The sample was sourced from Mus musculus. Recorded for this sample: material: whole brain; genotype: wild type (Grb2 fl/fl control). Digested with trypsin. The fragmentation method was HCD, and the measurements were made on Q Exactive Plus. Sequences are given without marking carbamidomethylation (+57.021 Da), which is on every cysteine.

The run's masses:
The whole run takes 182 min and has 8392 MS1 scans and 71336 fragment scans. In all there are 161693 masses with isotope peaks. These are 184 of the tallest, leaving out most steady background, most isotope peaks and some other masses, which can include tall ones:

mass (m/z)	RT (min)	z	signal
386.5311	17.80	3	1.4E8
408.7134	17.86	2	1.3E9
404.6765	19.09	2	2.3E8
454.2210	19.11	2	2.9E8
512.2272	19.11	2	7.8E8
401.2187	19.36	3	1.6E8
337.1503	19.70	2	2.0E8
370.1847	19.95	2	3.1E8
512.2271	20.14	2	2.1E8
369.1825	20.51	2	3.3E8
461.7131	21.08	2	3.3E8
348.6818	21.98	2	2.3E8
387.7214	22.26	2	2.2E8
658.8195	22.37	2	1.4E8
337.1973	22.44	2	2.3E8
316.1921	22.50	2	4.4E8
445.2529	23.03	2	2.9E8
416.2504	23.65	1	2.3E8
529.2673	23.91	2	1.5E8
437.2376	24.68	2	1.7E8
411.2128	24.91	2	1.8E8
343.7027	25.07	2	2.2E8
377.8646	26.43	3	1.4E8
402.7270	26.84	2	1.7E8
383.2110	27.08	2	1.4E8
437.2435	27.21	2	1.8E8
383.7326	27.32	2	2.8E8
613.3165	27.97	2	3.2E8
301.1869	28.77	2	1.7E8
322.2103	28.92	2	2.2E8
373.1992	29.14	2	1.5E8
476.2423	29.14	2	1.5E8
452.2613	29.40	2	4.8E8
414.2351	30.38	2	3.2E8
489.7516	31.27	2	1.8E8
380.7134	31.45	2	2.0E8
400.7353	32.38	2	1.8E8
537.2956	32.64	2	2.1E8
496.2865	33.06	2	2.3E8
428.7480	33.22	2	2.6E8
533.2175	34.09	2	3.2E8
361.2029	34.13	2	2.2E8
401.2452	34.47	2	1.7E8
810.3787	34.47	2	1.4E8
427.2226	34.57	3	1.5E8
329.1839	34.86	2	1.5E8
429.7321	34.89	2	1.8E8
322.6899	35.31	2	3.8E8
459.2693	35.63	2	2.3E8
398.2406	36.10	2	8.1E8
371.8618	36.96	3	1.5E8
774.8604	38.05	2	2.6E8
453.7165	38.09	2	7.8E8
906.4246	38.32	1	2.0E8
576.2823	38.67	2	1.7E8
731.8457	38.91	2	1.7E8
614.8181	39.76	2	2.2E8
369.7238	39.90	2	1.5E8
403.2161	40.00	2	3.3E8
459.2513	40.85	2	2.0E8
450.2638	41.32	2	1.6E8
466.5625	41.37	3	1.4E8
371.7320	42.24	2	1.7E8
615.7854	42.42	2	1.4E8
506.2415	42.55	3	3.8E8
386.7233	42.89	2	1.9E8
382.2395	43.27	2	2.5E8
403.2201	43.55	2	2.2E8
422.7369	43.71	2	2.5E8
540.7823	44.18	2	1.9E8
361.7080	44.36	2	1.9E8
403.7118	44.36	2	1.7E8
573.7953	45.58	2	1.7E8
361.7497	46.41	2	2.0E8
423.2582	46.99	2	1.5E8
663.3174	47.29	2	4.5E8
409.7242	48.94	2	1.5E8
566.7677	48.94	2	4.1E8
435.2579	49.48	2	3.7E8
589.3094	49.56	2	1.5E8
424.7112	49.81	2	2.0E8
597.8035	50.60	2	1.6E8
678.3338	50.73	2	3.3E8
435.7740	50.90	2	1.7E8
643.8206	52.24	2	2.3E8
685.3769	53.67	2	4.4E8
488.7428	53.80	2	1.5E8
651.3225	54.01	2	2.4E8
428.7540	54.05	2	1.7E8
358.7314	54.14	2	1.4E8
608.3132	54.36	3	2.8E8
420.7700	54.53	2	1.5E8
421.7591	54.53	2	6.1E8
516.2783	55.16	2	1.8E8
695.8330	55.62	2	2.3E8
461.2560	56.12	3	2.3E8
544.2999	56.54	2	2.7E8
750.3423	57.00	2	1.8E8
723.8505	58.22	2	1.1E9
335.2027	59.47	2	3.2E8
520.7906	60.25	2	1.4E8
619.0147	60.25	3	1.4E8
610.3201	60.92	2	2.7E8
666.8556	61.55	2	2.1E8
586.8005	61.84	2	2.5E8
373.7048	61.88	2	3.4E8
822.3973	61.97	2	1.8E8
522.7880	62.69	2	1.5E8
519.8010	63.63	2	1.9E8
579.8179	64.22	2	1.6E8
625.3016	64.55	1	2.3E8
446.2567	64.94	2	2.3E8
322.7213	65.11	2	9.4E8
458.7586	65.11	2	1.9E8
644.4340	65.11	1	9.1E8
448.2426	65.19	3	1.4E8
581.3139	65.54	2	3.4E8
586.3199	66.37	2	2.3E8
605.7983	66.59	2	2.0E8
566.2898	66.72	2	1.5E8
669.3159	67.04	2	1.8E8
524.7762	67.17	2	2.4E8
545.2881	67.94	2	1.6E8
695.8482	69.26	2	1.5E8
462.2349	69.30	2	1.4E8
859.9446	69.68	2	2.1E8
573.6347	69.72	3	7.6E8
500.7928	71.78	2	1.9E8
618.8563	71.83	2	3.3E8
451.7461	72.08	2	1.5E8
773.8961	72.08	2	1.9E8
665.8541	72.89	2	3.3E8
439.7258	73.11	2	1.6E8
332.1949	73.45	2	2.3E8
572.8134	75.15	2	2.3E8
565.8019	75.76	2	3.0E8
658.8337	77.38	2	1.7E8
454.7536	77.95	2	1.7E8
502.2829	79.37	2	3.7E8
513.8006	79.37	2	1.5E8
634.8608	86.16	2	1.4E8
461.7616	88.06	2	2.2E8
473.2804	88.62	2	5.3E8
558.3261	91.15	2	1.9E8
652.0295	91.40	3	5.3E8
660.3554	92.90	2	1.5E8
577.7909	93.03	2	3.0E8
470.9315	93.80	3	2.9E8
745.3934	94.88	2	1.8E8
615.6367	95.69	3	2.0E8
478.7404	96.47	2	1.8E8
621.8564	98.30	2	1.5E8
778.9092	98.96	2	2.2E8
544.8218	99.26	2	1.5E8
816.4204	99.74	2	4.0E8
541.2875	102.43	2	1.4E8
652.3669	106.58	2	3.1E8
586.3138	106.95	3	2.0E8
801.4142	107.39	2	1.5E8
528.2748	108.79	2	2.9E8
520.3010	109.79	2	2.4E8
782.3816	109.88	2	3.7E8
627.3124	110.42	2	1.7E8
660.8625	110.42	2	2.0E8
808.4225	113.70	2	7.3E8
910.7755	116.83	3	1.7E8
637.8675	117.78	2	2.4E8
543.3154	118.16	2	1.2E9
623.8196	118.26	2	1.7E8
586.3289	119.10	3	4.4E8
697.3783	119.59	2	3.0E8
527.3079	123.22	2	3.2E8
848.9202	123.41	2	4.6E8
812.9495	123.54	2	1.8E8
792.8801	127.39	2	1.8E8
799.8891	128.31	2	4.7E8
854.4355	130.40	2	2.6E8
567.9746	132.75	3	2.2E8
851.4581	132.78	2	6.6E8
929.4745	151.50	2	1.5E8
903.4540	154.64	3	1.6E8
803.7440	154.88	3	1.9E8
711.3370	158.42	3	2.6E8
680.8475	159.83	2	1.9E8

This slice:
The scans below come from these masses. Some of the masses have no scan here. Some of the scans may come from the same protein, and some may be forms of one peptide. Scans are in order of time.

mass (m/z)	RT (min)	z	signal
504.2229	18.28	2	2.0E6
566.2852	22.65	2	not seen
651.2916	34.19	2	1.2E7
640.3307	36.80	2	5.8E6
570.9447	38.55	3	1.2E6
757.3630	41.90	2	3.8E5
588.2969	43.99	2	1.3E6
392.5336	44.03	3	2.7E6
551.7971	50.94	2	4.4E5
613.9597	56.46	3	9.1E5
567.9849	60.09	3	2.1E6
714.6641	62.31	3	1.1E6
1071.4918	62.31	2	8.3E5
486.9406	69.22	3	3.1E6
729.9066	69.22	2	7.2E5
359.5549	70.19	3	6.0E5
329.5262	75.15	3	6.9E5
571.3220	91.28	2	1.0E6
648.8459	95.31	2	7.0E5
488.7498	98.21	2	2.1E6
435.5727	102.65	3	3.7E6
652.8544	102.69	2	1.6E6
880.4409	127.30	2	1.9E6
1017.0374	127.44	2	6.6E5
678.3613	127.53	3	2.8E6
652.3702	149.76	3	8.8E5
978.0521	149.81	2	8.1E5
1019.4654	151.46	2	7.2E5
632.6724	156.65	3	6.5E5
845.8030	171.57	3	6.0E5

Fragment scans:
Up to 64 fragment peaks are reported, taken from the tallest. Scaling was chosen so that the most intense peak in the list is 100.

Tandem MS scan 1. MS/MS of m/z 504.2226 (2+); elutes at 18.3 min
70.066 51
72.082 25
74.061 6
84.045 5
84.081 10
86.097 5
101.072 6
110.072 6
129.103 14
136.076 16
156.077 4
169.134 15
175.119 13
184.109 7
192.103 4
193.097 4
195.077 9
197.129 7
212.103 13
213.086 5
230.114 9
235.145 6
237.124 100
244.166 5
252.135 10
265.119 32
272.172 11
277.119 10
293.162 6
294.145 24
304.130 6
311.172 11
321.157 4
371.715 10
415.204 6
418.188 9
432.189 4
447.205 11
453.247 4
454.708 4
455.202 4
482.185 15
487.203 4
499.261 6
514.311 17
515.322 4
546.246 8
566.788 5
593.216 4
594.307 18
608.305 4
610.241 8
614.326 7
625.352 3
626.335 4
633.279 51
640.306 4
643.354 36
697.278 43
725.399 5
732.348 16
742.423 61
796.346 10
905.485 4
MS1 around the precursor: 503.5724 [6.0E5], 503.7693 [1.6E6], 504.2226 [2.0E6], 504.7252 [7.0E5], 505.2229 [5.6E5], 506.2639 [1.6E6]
Ion assignments:
175.119 → y1 +R
482.185 → y3 +CM[Oxidation]
610.241 → y4 +Q
697.278 → y5 +S
796.346 → y6 +V
447.205 → y7^2 +P
212.103 → b2 +NP
311.172 → b3 +V
418.188 → y3-CH4SO
546.246 → y4-CH4SO
593.216 → y4-NH3
633.279 → y5-CH4SO
732.348 → y6-CH4SO
415.204 → y7-CH4SO^2
195.077 → b2-NH3
293.162 → b3-H2O
294.145 → b3-NH3
184.109 → a2
70.066 → immonium P
72.082 → immonium V
84.045 → immonium Q-NH3
101.072 → immonium Q
Potential peptides:
1. NPVSQCM[Oxidation]R, 0.99

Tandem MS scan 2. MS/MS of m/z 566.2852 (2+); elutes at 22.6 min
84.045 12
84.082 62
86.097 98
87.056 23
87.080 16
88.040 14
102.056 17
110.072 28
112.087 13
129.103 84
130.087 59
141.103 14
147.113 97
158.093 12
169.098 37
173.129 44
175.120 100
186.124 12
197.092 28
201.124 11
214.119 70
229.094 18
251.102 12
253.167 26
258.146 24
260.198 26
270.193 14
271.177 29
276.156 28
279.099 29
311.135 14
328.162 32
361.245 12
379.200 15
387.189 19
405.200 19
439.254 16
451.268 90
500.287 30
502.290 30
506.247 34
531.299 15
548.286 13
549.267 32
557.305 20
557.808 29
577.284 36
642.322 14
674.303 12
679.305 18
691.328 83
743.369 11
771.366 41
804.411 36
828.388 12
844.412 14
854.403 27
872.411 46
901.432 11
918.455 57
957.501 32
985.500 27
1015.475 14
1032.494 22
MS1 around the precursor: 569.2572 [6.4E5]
Ion assignments:
147.113 → y1 +K
276.156 → y2 +E
405.200 → y3 +E
506.247 → y4 +T
577.284 → y5 +A
691.328 → y6 +N
804.411 → y7 +L
918.455 → y8 +N
1032.494 → y9 +N
214.119 → b2 +VN
328.162 → b3 +N
129.103 → y1-H2O
130.087 → y1-NH3
258.146 → y2-H2O
387.189 → y3-H2O
674.303 → y6-NH3
901.432 → y8-NH3
1015.475 → y9-NH3
197.092 → b2-NH3
311.135 → b3-NH3
186.124 → a2
229.094 → int NN
84.045 → immonium E-H2O
84.082 → immonium K-NH3
86.097 → immonium L/I
87.056 → immonium N
102.056 → immonium E
Potential peptides:
1. VNNLNATEEK, 0.99

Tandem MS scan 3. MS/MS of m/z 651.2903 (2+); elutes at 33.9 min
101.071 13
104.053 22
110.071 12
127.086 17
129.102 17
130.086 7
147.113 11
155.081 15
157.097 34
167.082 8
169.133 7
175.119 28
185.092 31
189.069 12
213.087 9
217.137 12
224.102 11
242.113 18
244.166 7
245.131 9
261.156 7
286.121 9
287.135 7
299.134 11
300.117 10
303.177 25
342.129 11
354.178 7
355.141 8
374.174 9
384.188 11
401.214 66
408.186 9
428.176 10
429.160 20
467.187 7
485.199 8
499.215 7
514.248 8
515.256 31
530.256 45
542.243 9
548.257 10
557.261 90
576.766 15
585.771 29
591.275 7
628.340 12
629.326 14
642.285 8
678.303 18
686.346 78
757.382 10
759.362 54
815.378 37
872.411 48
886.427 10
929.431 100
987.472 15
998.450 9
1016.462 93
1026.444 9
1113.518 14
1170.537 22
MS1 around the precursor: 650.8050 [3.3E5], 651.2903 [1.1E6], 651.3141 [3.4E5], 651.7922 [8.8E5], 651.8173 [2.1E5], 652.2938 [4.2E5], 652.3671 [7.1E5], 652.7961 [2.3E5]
Ion assignments:
175.119 → y1 +R
401.214 → y3 +PE
530.256 → y4 +E
629.326 → y5 +V
686.346 → y6 +G
872.411 → y8 +GE
929.431 → y9 +G
1016.462 → y10 +S
1113.518 → y11 +P
557.261 → y11^2
1170.537 → y12 +G
585.771 → y12^2
189.069 → b2 +MG
286.121 → b3 +P
287.135 → y2-NH3
384.188 → y3-NH3
998.450 → y10-H2O
548.257 → y11-H2O^2
576.766 → y12-H2O^2
355.141 → b4-H2O
642.285 → prec-H2O^2
127.086 → int GP-CO
129.102 → int GV-CO
155.081 → int GP
157.097 → int GV
167.082 → int PS-H2O
185.092 → int PS
224.102 → int GPS-H2O
242.113 → int GPS
299.134 → int GPSG
428.176 → int PSGGE
485.199 → int PSGGEG
104.053 → immonium M
Potential peptides:
1. MGPSGGEGVEPER, 0.99

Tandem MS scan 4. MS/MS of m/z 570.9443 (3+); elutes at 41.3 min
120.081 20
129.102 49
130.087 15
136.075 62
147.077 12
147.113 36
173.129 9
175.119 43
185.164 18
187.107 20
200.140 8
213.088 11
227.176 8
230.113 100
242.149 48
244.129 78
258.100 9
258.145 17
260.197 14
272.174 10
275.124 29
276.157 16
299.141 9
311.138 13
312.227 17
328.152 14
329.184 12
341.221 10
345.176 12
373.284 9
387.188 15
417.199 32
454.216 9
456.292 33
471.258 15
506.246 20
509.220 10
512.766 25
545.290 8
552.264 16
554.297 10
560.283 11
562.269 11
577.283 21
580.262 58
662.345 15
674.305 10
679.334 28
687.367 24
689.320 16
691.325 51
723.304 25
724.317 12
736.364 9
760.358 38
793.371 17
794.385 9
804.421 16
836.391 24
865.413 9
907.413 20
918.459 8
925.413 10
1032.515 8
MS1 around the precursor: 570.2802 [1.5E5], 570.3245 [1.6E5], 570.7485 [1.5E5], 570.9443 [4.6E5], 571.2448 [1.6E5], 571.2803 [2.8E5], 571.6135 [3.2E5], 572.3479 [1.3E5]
Compared with scan 2, the neutral mass is about 579.26 Da heavier. The peaks in common include scan 2's y1, y2, y4, y5, y6, y7, y8 and y9. Shifted by that mass: that scan's b2 to 793.371 (b7 here), b3 to 907.413 (b8 here).
Ion assignments:
147.113 → y1 +K
276.157 → y2 +E
506.246 → y4 +TE
577.283 → y5 +A
691.325 → y6 +N
804.421 → y7 +L
918.459 → y8 +N
1032.515 → y9 +N
275.124 → b2 +HH
417.199 → b4 +AA
580.262 → b5 +Y
679.334 → b6 +V
793.371 → b7 +N
907.413 → b8 +N
454.216 → b8^2
129.102 → y1-H2O
130.087 → y1-NH3
258.145 → y2-H2O
387.188 → y3-H2O
674.305 → y6-NH3
328.152 → b3-H2O
552.264 → a5
136.075 → immonium Y
Potential peptides:
1. HHAAYVNNLNATEEK, 0.99

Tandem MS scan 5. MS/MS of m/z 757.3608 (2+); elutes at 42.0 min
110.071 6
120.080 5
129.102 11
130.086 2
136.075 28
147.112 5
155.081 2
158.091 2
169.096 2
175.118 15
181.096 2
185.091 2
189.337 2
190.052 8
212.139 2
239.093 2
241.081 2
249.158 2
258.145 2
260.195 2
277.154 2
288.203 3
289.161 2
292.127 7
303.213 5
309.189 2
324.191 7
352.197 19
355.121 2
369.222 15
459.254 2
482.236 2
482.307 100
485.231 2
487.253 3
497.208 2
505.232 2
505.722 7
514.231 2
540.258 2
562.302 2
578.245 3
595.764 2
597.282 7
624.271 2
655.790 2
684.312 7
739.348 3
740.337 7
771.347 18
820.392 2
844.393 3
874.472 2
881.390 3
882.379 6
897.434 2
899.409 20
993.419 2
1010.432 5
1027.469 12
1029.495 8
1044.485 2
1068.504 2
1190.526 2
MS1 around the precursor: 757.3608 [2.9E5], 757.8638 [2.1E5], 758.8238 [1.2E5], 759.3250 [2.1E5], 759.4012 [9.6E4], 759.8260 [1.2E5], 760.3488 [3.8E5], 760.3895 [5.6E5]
Ion assignments:
175.118 → y1 +R
289.161 → y2 +N
540.258 → y4 +HN
597.282 → y5 +G
684.312 → y6 +S
771.347 → y7 +S
899.409 → y8 +Q
1027.469 → y9 +Q
514.231 → y9^2
1190.526 → y10 +Y
595.764 → y10^2
324.191 → b3 +[Gln->pyro-Glu]-QVL
487.253 → b4 +Y
158.091 → y1-NH3
881.390 → y8-H2O
882.379 → y8-NH3
1010.432 → y9-NH3
505.232 → y9-H2O^2
505.722 → y9-NH3^2
110.071 → immonium H
136.075 → immonium Y
Potential peptides:
1. [Gln->pyro-Glu]-QVLYQQSSGHNNR, 0.99

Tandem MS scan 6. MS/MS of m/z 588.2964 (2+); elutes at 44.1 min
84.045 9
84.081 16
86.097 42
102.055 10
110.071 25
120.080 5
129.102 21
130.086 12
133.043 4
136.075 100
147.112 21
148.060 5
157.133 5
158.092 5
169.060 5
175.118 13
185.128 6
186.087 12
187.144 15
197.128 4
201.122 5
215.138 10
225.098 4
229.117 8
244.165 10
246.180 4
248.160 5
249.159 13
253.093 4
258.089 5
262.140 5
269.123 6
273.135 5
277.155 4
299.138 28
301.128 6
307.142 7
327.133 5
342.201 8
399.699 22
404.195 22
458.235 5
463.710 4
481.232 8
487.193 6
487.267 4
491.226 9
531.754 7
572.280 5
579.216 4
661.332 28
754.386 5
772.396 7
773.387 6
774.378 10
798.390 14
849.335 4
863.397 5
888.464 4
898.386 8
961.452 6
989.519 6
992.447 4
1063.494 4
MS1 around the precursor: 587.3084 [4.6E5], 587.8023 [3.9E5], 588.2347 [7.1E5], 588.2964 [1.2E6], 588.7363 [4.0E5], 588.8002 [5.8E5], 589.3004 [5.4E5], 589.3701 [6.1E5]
Ion assignments:
147.112 → y1 +K
307.142 → y2 +C
404.195 → y3 +P
491.226 → y4 +S
661.332 → y6 +GL
798.390 → y7 +H
399.699 → y7^2
961.452 → y8 +Y
481.232 → y8^2
531.754 → y9^2 +T
215.138 → b2 +LT
572.280 → b5 +YHG
772.396 → b7 +LS
129.102 → y1-H2O
130.086 → y1-NH3
197.128 → b2-H2O
754.386 → b7-H2O
187.144 → a2
201.122 → int LS
258.089 → int PC
273.135 → int YH-CO
301.128 → int YH
84.081 → immonium K-NH3
86.097 → immonium L/I
110.071 → immonium H
133.043 → immonium C(cam)
136.075 → immonium Y
Potential peptides:
1. LTYHGLSPCK, 0.99

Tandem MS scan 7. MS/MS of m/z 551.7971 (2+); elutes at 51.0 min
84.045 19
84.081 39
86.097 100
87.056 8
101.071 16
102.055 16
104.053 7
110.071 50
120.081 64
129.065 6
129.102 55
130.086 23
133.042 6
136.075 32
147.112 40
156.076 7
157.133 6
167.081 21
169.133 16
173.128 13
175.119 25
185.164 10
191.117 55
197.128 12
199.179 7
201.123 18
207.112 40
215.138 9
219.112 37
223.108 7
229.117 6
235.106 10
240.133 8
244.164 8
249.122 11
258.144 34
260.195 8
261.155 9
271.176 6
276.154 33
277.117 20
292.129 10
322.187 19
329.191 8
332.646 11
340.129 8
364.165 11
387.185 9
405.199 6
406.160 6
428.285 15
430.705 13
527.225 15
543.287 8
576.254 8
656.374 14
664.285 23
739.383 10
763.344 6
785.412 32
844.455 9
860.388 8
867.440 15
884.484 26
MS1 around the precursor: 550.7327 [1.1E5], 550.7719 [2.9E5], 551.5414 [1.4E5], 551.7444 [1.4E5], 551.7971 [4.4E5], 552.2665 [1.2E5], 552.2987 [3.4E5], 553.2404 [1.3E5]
Ion assignments:
147.112 → y1 +K
260.195 → y2 +I
428.285 → y4 +PA
656.374 → y6 +NN
785.412 → y7 +E
884.484 → y8 +V
219.112 → b2 +AF
129.102 → y1-H2O
130.086 → y1-NH3
191.117 → a2
543.287 → prec-NH3^2
84.045 → immonium E-H2O
84.081 → immonium K-NH3
86.097 → immonium L/I
87.056 → immonium N
102.055 → immonium E
120.081 → immonium F
Potential peptides:
1. AFVENNPAIK, 0.99

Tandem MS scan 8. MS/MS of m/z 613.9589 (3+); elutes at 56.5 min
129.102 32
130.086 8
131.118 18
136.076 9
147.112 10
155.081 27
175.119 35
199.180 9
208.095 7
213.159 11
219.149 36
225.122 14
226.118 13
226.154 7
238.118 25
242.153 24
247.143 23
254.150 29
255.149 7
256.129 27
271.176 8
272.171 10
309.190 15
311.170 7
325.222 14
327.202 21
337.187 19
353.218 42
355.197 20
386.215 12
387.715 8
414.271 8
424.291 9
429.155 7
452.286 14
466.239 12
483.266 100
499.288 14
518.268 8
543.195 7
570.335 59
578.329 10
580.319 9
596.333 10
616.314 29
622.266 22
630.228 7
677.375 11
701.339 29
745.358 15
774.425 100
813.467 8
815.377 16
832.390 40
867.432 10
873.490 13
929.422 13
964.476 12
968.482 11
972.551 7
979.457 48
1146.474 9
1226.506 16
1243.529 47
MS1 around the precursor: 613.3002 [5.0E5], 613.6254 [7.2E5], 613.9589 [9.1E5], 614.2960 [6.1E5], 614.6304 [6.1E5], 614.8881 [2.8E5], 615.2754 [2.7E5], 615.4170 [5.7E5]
Ion assignments:
175.119 → y1 +R
272.171 → y2 +P
386.215 → y4 +GG
483.266 → y5 +P
701.339 → y7 +SM
815.377 → y8 +N
929.422 → y9 +N
1146.474 → y11 +GC
1243.529 → y12 +P
622.266 → y12^2
242.153 → b2 +IQ
596.333 → b6
466.239 → y5-NH3
1226.506 → y12-NH3
225.122 → b2-NH3
578.329 → b6-H2O
238.118 → int PGT-H2O
254.150 → int VPG
256.129 → int PGT
355.197 → int PGTV
429.155 → int PGCN
543.195 → int PGCNN
630.228 → int PGCNNS
Potential peptides:
1. IQPGTVPGCNNSMPGGPR at M+1, 0.99

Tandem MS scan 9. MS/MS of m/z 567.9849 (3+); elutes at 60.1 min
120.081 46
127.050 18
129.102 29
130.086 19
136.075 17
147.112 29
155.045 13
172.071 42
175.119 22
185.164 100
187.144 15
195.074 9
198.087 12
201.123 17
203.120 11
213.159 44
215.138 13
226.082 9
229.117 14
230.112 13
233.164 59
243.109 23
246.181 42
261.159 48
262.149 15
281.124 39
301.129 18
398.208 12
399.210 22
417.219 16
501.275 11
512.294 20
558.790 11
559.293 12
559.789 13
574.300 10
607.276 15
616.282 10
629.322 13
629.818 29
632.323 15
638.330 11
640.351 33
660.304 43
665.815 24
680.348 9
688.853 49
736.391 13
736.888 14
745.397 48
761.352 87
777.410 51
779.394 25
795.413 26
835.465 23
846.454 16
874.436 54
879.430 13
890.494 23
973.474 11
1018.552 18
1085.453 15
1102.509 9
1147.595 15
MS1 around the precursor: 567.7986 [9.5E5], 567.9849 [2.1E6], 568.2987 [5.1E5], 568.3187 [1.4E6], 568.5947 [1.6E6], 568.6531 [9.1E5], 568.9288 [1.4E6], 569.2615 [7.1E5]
Ion assignments:
175.119 → y1 +R
262.149 → y2 +S
399.210 → y3 +H
512.294 → y4 +L
640.351 → y5 +Q
777.410 → y6 +H
890.494 → y7 +L
1018.552 → y8 +Q
1147.595 → y9 +E
574.300 → y9^2
638.330 → y10^2 +Q
688.853 → y11^2 +T
745.397 → y12^2 +L
213.159 → b2 +LV
629.322 → y10-H2O^2
629.818 → y10-NH3^2
736.391 → y12-H2O^2
736.888 → y12-NH3^2
185.164 → a2
Potential peptides:
1. LVLTQEQLHQLHSR, 0.99
Probably co-isolated: GNAMVEEGHFAAEDVK/3 at m/z 568.60, with y1 147.112, b2 172.071, b3 243.109, y2 246.181, y6 632.323, y7 779.394, y9 973.474, y10 1102.509

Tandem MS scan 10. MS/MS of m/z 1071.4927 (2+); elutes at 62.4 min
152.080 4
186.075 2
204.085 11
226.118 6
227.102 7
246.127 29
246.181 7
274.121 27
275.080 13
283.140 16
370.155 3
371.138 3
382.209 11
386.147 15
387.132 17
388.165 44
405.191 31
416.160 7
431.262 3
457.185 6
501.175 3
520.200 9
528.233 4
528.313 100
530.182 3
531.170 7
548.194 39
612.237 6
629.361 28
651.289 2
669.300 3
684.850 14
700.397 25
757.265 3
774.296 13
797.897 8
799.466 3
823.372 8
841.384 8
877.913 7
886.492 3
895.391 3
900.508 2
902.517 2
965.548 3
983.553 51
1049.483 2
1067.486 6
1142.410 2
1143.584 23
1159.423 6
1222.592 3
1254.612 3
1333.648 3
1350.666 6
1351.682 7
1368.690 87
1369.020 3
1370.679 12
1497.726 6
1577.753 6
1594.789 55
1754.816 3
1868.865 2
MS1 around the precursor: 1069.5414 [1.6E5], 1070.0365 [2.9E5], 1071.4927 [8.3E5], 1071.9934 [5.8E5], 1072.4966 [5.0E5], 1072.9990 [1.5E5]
Ion assignments:
246.181 → y2 +VK
431.262 → y4 +GQ
528.313 → y5 +P
629.361 → y6 +T
700.397 → y7 +A
799.466 → y8 +V
886.492 → y9 +S
983.553 → y10 +P
1143.584 → y11 +C
1368.690 → y13 +PQ
684.850 → y13^2
1497.726 → y14 +E
1594.789 → y15 +P
797.897 → y15^2
1754.816 → y16 +C
877.913 → y16^2
1868.865 → y17 +N
274.121 → b2 +CL
388.165 → b3 +N
548.194 → b4 +C
774.296 → b6 +PE
1159.423 → b9 +PQC
965.548 → y10-H2O
1254.612 → y12-NH3
1577.753 → y15-NH3
370.155 → b3-H2O
371.138 → b3-NH3
530.182 → b4-H2O
531.170 → b4-NH3
757.265 → b6-NH3
1142.410 → b9-NH3
246.127 → a2
520.200 → a4
226.118 → int PQ
227.102 → int PE
275.080 → int NC
283.140 → int PGQ
382.209 → int PGQV
386.147 → int PQC
387.132 → int CPE
501.175 → int NCPE
669.300 → int PQCPSV
Potential peptides:
1. CLNCPEPQCPSVATPGQVK, 0.99

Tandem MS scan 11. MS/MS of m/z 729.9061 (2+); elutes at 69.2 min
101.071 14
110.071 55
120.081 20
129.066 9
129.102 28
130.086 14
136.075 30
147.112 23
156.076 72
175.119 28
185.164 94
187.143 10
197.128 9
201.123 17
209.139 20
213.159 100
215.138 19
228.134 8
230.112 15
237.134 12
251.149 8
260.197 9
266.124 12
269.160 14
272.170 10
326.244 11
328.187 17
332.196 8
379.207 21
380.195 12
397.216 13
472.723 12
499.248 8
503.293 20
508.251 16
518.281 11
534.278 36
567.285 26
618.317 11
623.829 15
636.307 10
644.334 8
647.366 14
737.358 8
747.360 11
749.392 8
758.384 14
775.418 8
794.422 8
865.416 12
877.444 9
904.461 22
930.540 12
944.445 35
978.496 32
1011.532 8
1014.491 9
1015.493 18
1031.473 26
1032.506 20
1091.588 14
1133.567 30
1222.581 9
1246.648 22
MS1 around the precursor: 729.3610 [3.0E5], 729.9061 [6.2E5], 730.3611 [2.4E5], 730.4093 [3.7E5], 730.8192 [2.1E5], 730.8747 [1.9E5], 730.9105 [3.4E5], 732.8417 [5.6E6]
Compared with scan 9, the neutral mass is about 243.14 Da lighter. Shared peaks include that scan's b2. Moved by the same mass: that scan's y3 to 156.076 (y1 here), y4 to 269.160 (y2 here), y5 to 397.216 (y3 here), y6 to 534.278 (y4 here), y7 to 647.366 (y5 here).
Ion assignments:
156.076 → y1 +H
269.160 → y2 +L
397.216 → y3 +Q
534.278 → y4 +H
647.366 → y5 +L
775.418 → y6 +Q
904.461 → y7 +E
1133.567 → y9 +TQ
567.285 → y9^2
1246.648 → y10 +L
623.829 → y10^2
213.159 → b2 +LV
326.244 → b3 +L
251.149 → y2-H2O
379.207 → y3-H2O
380.195 → y3-NH3
1015.493 → y8-NH3
508.251 → y8-NH3^2
185.164 → a2
187.143 → int LT-CO
197.128 → int LT-H2O
215.138 → int LT
230.112 → int TQ
266.124 → int HQ
499.248 → int QEQL
101.071 → immonium Q
110.071 → immonium H
Potential peptides:
1. LVLTQEQLHQLH, 0.99

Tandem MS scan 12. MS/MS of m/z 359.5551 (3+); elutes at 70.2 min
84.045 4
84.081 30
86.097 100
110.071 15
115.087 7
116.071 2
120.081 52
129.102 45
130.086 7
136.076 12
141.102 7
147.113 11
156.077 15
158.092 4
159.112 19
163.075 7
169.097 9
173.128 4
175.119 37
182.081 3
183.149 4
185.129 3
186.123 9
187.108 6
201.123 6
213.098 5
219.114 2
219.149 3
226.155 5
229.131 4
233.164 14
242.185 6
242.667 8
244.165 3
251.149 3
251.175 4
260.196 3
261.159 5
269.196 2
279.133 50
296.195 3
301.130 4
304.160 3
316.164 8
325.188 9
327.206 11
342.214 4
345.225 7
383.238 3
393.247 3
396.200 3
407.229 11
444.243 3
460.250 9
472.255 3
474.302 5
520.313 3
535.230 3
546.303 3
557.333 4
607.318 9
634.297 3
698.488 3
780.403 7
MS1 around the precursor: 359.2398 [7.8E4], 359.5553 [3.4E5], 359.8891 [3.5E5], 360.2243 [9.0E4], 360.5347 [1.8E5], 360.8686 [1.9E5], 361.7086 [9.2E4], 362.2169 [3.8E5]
Ion assignments:
182.081 → y1 +Y
279.133 → y2 +P
407.229 → y3 +K
520.313 → y4 +I
242.185 → b2 +LK
393.247 → b4-NH3
327.206 → b6-NH3^2
316.164 → int PAF
84.081 → immonium K-NH3
86.097 → immonium L/I
120.081 → immonium F
136.076 → immonium Y
Potential peptides:
1. LKPAFIKPY, 0.98

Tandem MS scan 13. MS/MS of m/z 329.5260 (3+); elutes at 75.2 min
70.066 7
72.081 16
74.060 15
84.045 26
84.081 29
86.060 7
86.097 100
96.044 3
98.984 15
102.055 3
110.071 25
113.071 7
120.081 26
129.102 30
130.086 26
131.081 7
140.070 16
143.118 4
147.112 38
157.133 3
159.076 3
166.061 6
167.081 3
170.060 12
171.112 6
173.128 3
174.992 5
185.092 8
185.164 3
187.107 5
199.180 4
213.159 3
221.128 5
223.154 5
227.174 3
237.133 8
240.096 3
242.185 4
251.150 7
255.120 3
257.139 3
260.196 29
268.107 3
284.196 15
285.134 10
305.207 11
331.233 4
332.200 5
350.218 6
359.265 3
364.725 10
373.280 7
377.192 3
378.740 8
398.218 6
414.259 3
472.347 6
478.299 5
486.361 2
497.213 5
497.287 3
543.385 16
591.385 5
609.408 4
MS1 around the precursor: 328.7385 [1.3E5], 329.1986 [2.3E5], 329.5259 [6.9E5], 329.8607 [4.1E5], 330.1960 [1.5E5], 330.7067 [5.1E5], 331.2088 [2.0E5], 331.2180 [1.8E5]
Ion assignments:
147.112 → y1 +K
74.060 → y1^2
260.196 → y2 +L
359.265 → y3 +V
472.347 → y4 +L
609.408 → y5 +H
305.207 → y5^2
378.740 → y6^2 +F
129.102 → y1-H2O
130.086 → y1-NH3
242.185 → y2-H2O
497.213 → b4-H2O
102.055 → a1
185.164 → int LV-CO
213.159 → int LV
223.154 → int HL-CO
251.150 → int HL
257.139 → int FH-CO
285.134 → int FH
350.218 → int HLV
398.218 → int FHL
497.287 → int FHLV
72.081 → immonium V
84.045 → immonium E-H2O
84.081 → immonium K-NH3
86.097 → immonium L/I
110.071 → immonium H
120.081 → immonium F
Potential peptides:
1. ETFHLVLK, 0.99

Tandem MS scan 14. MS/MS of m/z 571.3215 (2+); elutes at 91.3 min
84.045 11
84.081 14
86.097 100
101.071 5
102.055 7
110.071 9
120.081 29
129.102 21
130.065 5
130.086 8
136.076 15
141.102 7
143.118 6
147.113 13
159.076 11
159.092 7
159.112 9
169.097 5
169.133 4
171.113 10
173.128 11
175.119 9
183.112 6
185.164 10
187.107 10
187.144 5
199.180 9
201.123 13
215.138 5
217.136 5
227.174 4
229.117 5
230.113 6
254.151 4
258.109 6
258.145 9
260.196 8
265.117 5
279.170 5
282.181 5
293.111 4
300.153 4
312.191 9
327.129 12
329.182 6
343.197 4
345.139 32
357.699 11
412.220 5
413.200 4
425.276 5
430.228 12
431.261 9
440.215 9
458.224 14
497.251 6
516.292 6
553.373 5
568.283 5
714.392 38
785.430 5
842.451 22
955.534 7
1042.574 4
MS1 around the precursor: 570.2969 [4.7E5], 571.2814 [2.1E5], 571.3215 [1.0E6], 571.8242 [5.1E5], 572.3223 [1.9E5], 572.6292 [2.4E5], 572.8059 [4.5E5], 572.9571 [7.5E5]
Ion assignments:
147.113 → y1 +K
431.261 → y5
714.392 → y7 +PW
357.699 → y7^2
785.430 → y8 +A
842.451 → y9 +G
955.534 → y10 +L
1042.574 → y11 +S
187.107 → b2 +VS
129.102 → y1-H2O
130.086 → y1-NH3
201.123 → y2-NH3
169.097 → b2-H2O
282.181 → b3-H2O
159.112 → a2
258.145 → int SLG
329.182 → int SLGA
497.251 → int PWGGV
568.283 → int PWGGVA
84.081 → immonium K-NH3
86.097 → immonium L/I
159.092 → immonium W
Potential peptides:
1. VSLGAPWGGVAK, 0.99

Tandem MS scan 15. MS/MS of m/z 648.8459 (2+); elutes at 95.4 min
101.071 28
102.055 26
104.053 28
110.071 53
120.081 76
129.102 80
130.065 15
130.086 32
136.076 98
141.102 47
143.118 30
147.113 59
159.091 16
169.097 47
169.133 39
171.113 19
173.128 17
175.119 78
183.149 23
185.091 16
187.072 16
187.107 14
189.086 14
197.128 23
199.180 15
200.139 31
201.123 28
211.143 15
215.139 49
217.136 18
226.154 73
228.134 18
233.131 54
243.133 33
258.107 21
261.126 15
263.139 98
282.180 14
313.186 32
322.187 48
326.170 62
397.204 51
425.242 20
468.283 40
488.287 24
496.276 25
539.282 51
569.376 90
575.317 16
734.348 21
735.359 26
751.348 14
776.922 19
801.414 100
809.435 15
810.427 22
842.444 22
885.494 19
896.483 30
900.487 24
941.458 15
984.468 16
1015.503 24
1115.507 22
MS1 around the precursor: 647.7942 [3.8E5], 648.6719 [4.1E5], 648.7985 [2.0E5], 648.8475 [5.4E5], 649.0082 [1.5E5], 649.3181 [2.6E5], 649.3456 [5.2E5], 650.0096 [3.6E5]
Ion assignments:
263.139 → y2 +PF
488.287 → y4 +PK
575.317 → y5 +S
801.414 → y7 +PE
900.487 → y8 +V
1015.503 → y9 +D
169.097 → b2 +AP
282.180 → b3 +L
397.204 → b4 +D
496.276 → b5 +V
141.102 → a2
468.283 → a5
313.186 → int SPK
326.170 → int PLD
539.282 → int PESPK
102.055 → immonium E
120.081 → immonium F
Potential peptides:
1. APLDVPESPKPF, 0.99

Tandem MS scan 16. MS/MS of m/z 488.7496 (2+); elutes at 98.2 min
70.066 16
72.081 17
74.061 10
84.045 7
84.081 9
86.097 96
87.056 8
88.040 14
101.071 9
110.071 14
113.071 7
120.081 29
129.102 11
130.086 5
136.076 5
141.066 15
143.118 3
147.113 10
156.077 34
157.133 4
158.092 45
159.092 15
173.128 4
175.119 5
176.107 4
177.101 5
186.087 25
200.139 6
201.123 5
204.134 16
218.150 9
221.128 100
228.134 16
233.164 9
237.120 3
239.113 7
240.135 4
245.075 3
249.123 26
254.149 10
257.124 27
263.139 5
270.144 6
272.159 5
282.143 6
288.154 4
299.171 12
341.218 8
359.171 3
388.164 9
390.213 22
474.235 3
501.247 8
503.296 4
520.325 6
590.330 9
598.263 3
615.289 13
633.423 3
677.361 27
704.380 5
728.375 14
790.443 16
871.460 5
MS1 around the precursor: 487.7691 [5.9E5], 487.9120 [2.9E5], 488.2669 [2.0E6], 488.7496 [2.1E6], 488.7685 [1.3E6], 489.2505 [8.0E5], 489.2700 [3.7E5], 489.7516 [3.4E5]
Ion assignments:
156.077 → y1 +H
257.124 → y2 +T
388.164 → y3 +M
501.247 → y4 +L
615.289 → y5 +N
728.375 → y6 +I
249.123 → b2 +TF
239.113 → y2-H2O
598.263 → y5-NH3
74.061 → a1
221.128 → a2
200.139 → int IN-CO
228.134 → int IN
341.218 → int INL
359.171 → int NLM
86.097 → immonium L/I
87.056 → immonium N
110.071 → immonium H
120.081 → immonium F
Potential peptides:
1. TFINLMTH, 0.99

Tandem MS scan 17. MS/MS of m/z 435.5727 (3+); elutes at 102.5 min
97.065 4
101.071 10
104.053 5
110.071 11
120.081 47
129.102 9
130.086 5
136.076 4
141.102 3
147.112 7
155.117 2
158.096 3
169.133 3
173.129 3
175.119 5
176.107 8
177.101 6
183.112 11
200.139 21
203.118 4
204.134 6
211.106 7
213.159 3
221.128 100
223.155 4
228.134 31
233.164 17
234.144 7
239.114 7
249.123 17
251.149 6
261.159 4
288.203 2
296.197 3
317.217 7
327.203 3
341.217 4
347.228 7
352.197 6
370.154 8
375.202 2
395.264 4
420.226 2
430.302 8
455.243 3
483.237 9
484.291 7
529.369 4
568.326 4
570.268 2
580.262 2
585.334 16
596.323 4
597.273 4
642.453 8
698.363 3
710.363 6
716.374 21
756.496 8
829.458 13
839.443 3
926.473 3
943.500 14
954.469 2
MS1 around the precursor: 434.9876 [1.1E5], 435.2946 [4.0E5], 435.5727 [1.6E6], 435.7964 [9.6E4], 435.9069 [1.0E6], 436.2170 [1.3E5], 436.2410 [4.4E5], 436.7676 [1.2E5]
Compared with scan 16, this peptide measures about 328.21 Da heavier. Recurring here: that scan's b2. Shifted by that mass: that scan's y1 to 484.291 (y4 here), y2 to 585.334 (y5 here), y3 to 716.374 (y6 here), y4 to 829.458 (y7 here), y5 to 943.500 (y8 here).
Ion assignments:
147.112 → y1 +K
234.144 → y2 +S
347.228 → y3 +I
484.291 → y4 +H
585.334 → y5 +T
716.374 → y6 +M
829.458 → y7 +L
943.500 → y8 +N
249.123 → b2 +TF
129.102 → y1-H2O
130.086 → y1-NH3
698.363 → y6-H2O
926.473 → y8-NH3
221.128 → a2
223.155 → int HI-CO
233.164 → int FI-CO
239.114 → int TH
251.149 → int HI
261.159 → int FI
352.197 → int THI
370.154 → int MTH
375.202 → int FIN
483.237 → int LMTH
104.053 → immonium M
110.071 → immonium H
120.081 → immonium F
Potential peptides:
1. TFINLMTHISK, 0.99
Probably co-isolated: INLVILGK/2 at m/z 435.29, with y2 204.134, b2 228.134, y3 317.217, b3 341.217, y4 430.302, y5 529.369, y6 642.453, y7 756.496

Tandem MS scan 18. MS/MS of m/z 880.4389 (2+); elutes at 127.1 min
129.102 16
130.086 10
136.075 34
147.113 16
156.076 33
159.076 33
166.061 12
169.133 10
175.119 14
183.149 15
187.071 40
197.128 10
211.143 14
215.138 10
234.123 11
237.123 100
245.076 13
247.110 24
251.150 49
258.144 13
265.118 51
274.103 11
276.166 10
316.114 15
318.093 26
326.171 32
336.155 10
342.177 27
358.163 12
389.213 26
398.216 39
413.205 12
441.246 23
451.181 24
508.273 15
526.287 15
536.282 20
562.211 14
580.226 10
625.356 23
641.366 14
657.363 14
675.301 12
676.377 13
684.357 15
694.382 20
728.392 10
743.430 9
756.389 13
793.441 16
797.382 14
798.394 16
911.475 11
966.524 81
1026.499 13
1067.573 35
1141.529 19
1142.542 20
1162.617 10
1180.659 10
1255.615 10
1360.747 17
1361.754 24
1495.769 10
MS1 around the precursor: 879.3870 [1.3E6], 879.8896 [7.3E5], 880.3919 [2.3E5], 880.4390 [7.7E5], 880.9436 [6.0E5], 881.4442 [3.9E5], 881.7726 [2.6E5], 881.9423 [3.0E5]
Ion assignments:
156.076 → y1 +H
342.177 → y3 +SV
441.246 → y4 +V
641.366 → y6 +SI
756.389 → y7 +D
966.524 → y9 +PI
1067.573 → y10 +T
1180.659 → y11 +L
1495.769 → y14 +ADE
265.118 → b2 +TY
336.155 → b3 +A
451.181 → b4 +D
580.226 → b5 +E
247.110 → b2-H2O
562.211 → b5-H2O
675.301 → b6-H2O
237.123 → a2
316.114 → int ADE
326.171 → int PID
358.163 → int DEL
413.205 → int PIDS
526.287 → int PIDSI
625.356 → int PIDSIV
136.075 → immonium Y
Potential peptides:
1. TYADELTPIDSIVSVH, 0.99

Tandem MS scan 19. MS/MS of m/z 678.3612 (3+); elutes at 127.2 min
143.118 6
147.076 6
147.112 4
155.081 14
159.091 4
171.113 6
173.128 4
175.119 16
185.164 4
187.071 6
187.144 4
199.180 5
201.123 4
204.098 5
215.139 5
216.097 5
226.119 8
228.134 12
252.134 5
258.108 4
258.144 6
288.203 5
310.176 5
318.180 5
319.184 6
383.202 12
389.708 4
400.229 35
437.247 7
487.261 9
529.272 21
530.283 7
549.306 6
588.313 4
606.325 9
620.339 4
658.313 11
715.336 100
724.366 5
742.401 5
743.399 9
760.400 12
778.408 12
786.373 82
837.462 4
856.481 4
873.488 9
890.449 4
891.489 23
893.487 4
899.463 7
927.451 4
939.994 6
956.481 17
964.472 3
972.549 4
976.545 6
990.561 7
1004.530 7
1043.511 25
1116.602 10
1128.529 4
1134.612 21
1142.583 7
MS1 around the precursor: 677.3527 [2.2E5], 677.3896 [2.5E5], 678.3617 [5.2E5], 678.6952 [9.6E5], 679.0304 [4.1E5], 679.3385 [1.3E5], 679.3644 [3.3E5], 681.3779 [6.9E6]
Ion assignments:
175.119 → y1 +R
400.229 → y3 +PQ
529.272 → y4 +E
658.313 → y5 +E
715.336 → y6 +G
786.373 → y7 +A
899.463 → y8 +I
956.481 → y9 +G
1043.511 → y10 +S
1142.583 → y11 +V
939.994 → y19^2
155.081 → b2 +GP
252.134 → b3 +P
606.325 → b7
778.408 → b9 +AT
891.489 → b10 +L
990.561 → b11 +V
1134.612 → b13 +SG
383.202 → y3-NH3
588.313 → b7-H2O
760.400 → b9-H2O
873.488 → b10-H2O
972.549 → b11-H2O
1116.602 → b13-H2O
143.118 → int GI-CO
171.113 → int GI
187.071 → int GE
187.144 → int TL-CO
215.139 → int TL
226.119 → int PQ
258.108 → int AGE
258.144 → int SGI
549.306 → int PPPSGI
Potential peptides:
1. GPPPSGIATLVSGIAGEEPQR, 0.99

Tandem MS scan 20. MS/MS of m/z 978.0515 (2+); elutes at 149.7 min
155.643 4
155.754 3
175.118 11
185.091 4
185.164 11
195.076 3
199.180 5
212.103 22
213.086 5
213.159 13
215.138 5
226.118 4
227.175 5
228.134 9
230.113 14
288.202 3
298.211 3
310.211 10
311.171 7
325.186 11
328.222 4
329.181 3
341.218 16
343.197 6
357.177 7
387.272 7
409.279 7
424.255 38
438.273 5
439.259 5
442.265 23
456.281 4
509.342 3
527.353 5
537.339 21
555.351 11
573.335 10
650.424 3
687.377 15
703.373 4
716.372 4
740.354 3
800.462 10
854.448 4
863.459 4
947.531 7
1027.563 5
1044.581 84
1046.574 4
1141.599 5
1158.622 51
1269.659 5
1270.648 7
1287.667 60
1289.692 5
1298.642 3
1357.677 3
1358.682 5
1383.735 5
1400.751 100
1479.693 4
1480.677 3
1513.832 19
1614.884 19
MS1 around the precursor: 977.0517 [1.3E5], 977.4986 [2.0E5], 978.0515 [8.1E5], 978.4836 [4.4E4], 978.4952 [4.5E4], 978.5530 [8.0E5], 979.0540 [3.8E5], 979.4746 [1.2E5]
Ion assignments:
175.118 → y1 +R
288.202 → y2 +I
387.272 → y3 +V
573.335 → y5 +GE
687.377 → y6 +N
800.462 → y7 +L
947.531 → y8 +F
1044.581 → y9 +P
1158.622 → y10 +N
1287.667 → y11 +E
1400.751 → y12 +I
1513.832 → y13 +I
1614.884 → y14 +T
213.159 → b2 +LV
341.218 → b3 +Q
442.265 → b4 +T
555.351 → b5 +I
1027.563 → y9-NH3
1141.599 → y10-NH3
1269.659 → y11-H2O
1270.648 → y11-NH3
1383.735 → y12-NH3
863.459 → y15-NH3^2
424.255 → b4-H2O
537.339 → b5-H2O
650.424 → b6-H2O
185.164 → a2
527.353 → a5
199.180 → int II-CO
212.103 → int NP
215.138 → int TI
227.175 → int II
228.134 → int VQ
230.113 → int QT
310.211 → int TII-H2O
311.171 → int VQT-H2O
325.186 → int QTI-H2O
328.222 → int TII
329.181 → int VQT
343.197 → int QTI
357.177 → int IEN
456.281 → int QTII
Potential peptides:
1. LVQTIIENPFLNGEVIR, 0.99

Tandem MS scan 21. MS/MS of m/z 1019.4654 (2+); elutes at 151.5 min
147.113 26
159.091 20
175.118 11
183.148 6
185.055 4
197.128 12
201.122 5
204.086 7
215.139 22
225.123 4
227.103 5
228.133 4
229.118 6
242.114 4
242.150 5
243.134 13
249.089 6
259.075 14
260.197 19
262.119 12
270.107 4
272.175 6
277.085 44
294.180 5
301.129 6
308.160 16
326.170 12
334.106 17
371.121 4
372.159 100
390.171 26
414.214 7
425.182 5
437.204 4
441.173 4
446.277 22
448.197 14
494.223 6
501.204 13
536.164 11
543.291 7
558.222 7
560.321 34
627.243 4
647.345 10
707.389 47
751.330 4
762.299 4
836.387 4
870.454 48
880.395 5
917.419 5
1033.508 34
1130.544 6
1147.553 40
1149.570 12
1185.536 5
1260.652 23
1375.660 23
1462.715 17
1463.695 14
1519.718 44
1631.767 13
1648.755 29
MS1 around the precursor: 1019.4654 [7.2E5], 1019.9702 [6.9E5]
Ion assignments:
147.113 → y1 +K
260.197 → y2 +I
446.277 → y3 +W
560.321 → y4 +N
707.389 → y5 +F
870.454 → y6 +Y
1033.508 → y7 +Y
1147.553 → y8 +N
1260.652 → y9 +L
1375.660 → y10 +D
1462.715 → y11 +S
1519.718 → y12 +G
1648.755 → y13 +E
243.134 → b2 +EL
390.171 → b3 +M[Oxidation]
543.291 → y4-NH3
1130.544 → y8-NH3
1631.767 → y13-NH3
225.123 → b2-H2O
326.170 → b3-CH4SO
372.159 → b3-H2O
501.204 → b4-H2O
558.222 → b5-H2O
215.139 → a2
201.122 → int DL-CO
228.133 → int LN
229.118 → int DL
249.089 → int M[Oxidation]E-CO
259.075 → int M[Oxidation]E-H2O
262.119 → int FN
277.085 → int M[Oxidation]E
301.129 → int NW
334.106 → int M[Oxidation]EG
414.214 → int NWI
425.182 → int YFN
441.173 → int NYY
448.197 → int FNW
159.091 → immonium W
Potential peptides:
1. ELM[Oxidation]EGSDLNYYFNWIK, 0.99

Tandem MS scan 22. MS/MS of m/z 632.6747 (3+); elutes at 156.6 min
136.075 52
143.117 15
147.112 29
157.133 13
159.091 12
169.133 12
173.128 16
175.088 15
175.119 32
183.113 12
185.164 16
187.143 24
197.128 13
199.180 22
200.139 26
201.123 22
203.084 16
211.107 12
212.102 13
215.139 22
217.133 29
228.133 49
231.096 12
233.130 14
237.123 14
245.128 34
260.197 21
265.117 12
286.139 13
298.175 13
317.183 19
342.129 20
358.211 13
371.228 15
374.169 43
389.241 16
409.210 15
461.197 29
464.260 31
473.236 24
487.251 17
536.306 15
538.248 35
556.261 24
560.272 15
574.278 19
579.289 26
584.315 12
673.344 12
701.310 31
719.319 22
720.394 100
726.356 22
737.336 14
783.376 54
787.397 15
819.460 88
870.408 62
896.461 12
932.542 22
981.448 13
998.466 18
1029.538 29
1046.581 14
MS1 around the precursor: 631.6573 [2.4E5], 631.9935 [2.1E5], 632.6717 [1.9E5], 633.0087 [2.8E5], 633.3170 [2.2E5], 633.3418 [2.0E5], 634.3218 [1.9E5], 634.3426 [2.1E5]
Ion assignments:
147.112 → y1 +K
260.197 → y2 +L
389.241 → y3 +E
536.306 → y4 +F
317.183 → y5^2 +P
720.394 → y6 +S
819.460 → y7 +V
932.542 → y8 +I
1046.581 → y9 +N
574.278 → b5
737.336 → b6 +Y
371.228 → y3-H2O
342.129 → b3-H2O
556.261 → b5-H2O
719.319 → b6-H2O
231.096 → a2
374.169 → int PFE
487.251 → int PFEL
136.075 → immonium Y
Potential peptides:
1. EETLTYLNIVSPFELK, 0.99

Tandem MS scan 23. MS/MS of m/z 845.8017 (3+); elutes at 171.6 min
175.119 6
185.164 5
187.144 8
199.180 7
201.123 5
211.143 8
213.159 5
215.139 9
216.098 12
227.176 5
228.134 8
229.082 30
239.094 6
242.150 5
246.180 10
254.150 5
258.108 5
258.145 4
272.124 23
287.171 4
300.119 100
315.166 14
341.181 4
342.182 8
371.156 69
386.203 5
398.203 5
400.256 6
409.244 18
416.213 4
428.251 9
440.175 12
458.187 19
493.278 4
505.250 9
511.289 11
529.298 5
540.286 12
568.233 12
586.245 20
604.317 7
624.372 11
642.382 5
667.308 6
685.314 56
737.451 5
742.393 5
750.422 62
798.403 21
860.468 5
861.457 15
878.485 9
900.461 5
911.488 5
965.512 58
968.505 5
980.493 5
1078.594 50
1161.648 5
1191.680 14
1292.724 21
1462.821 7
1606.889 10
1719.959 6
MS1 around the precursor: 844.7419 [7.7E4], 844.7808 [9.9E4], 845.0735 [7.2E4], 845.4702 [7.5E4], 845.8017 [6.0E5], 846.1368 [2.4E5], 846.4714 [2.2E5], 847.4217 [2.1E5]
Ion assignments: none made
Potential peptides: no reliable match

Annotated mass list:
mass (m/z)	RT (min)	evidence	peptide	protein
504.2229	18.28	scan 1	NPVSQCM[Oxidation]R	Tardbp
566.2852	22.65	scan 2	VNNLNATEEK	Sod2
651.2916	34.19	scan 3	MGPSGGEGVEPER	Lasp1
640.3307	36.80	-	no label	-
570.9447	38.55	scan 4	HHAAYVNNLNATEEK	Sod2
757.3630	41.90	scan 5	[Gln->pyro-Glu]-QVLYQQSSGHNNR	Epdr1
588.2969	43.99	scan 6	LTYHGLSPCK	Rnf14
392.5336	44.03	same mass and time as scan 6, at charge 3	LTYHGLSPCK	Rnf14
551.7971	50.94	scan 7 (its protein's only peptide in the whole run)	AFVENNPAIK	Ankib1 (rests on one peptide)
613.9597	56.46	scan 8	IQPGTVPGCNNSMPGGPR at M+1	Plppr4
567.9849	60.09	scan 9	LVLTQEQLHQLHSR	Dctn1
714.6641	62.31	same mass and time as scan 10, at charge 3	CLNCPEPQCPSVATPGQVK	Rnf14
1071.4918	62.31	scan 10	CLNCPEPQCPSVATPGQVK	Rnf14
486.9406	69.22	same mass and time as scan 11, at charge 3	LVLTQEQLHQLH	Dctn1
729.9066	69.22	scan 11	LVLTQEQLHQLH	Dctn1
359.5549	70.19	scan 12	LKPAFIKPY	Hadhb
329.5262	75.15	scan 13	ETFHLVLK	Ap3s2
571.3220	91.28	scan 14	VSLGAPWGGVAK	Pla2g15
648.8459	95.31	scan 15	APLDVPESPKPF	Trappc12
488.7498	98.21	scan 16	TFINLMTH	Atp6v1h
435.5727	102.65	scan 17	TFINLMTHISK	Atp6v1h
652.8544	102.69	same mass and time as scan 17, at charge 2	TFINLMTHISK	Atp6v1h
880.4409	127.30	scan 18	TYADELTPIDSIVSVH	Ndufs3
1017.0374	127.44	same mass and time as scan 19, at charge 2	GPPPSGIATLVSGIAGEEPQR	Dctn1
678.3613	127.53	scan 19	GPPPSGIATLVSGIAGEEPQR	Dctn1
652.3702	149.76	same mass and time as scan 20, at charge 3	LVQTIIENPFLNGEVIR	Hsd17b10
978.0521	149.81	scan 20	LVQTIIENPFLNGEVIR	Hsd17b10
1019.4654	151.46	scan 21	ELM[Oxidation]EGSDLNYYFNWIK	Atp6v1h
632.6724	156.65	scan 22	EETLTYLNIVSPFELK	Rnf14
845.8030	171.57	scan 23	no label	-

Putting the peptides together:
- Scans 2 and 4: 2 peptides of Superoxide dismutase [Mn], mitochondrial (Sod2, P09671). These scans cover residues 54-68 of its 222 residues.
- Scans 6, 10 and 22: 3 peptides of E3 ubiquitin-protein ligase RNF14 (Rnf14, Q9JI90). These scans cover residues 132-147, 263-281 and 343-352 of its 485 residues.
- Scans 9, 11 and 19: 3 peptides of Dynactin subunit 1 (Dctn1, O08788). These scans cover residues 1050-1070 and 1265-1278 of its 1281 residues.
- Scans 16, 17 and 21: 3 peptides of V-type proton ATPase subunit H (Atp6v1h, Q8BVE3). These scans cover residues 76-86 and 154-169 of its 483 residues.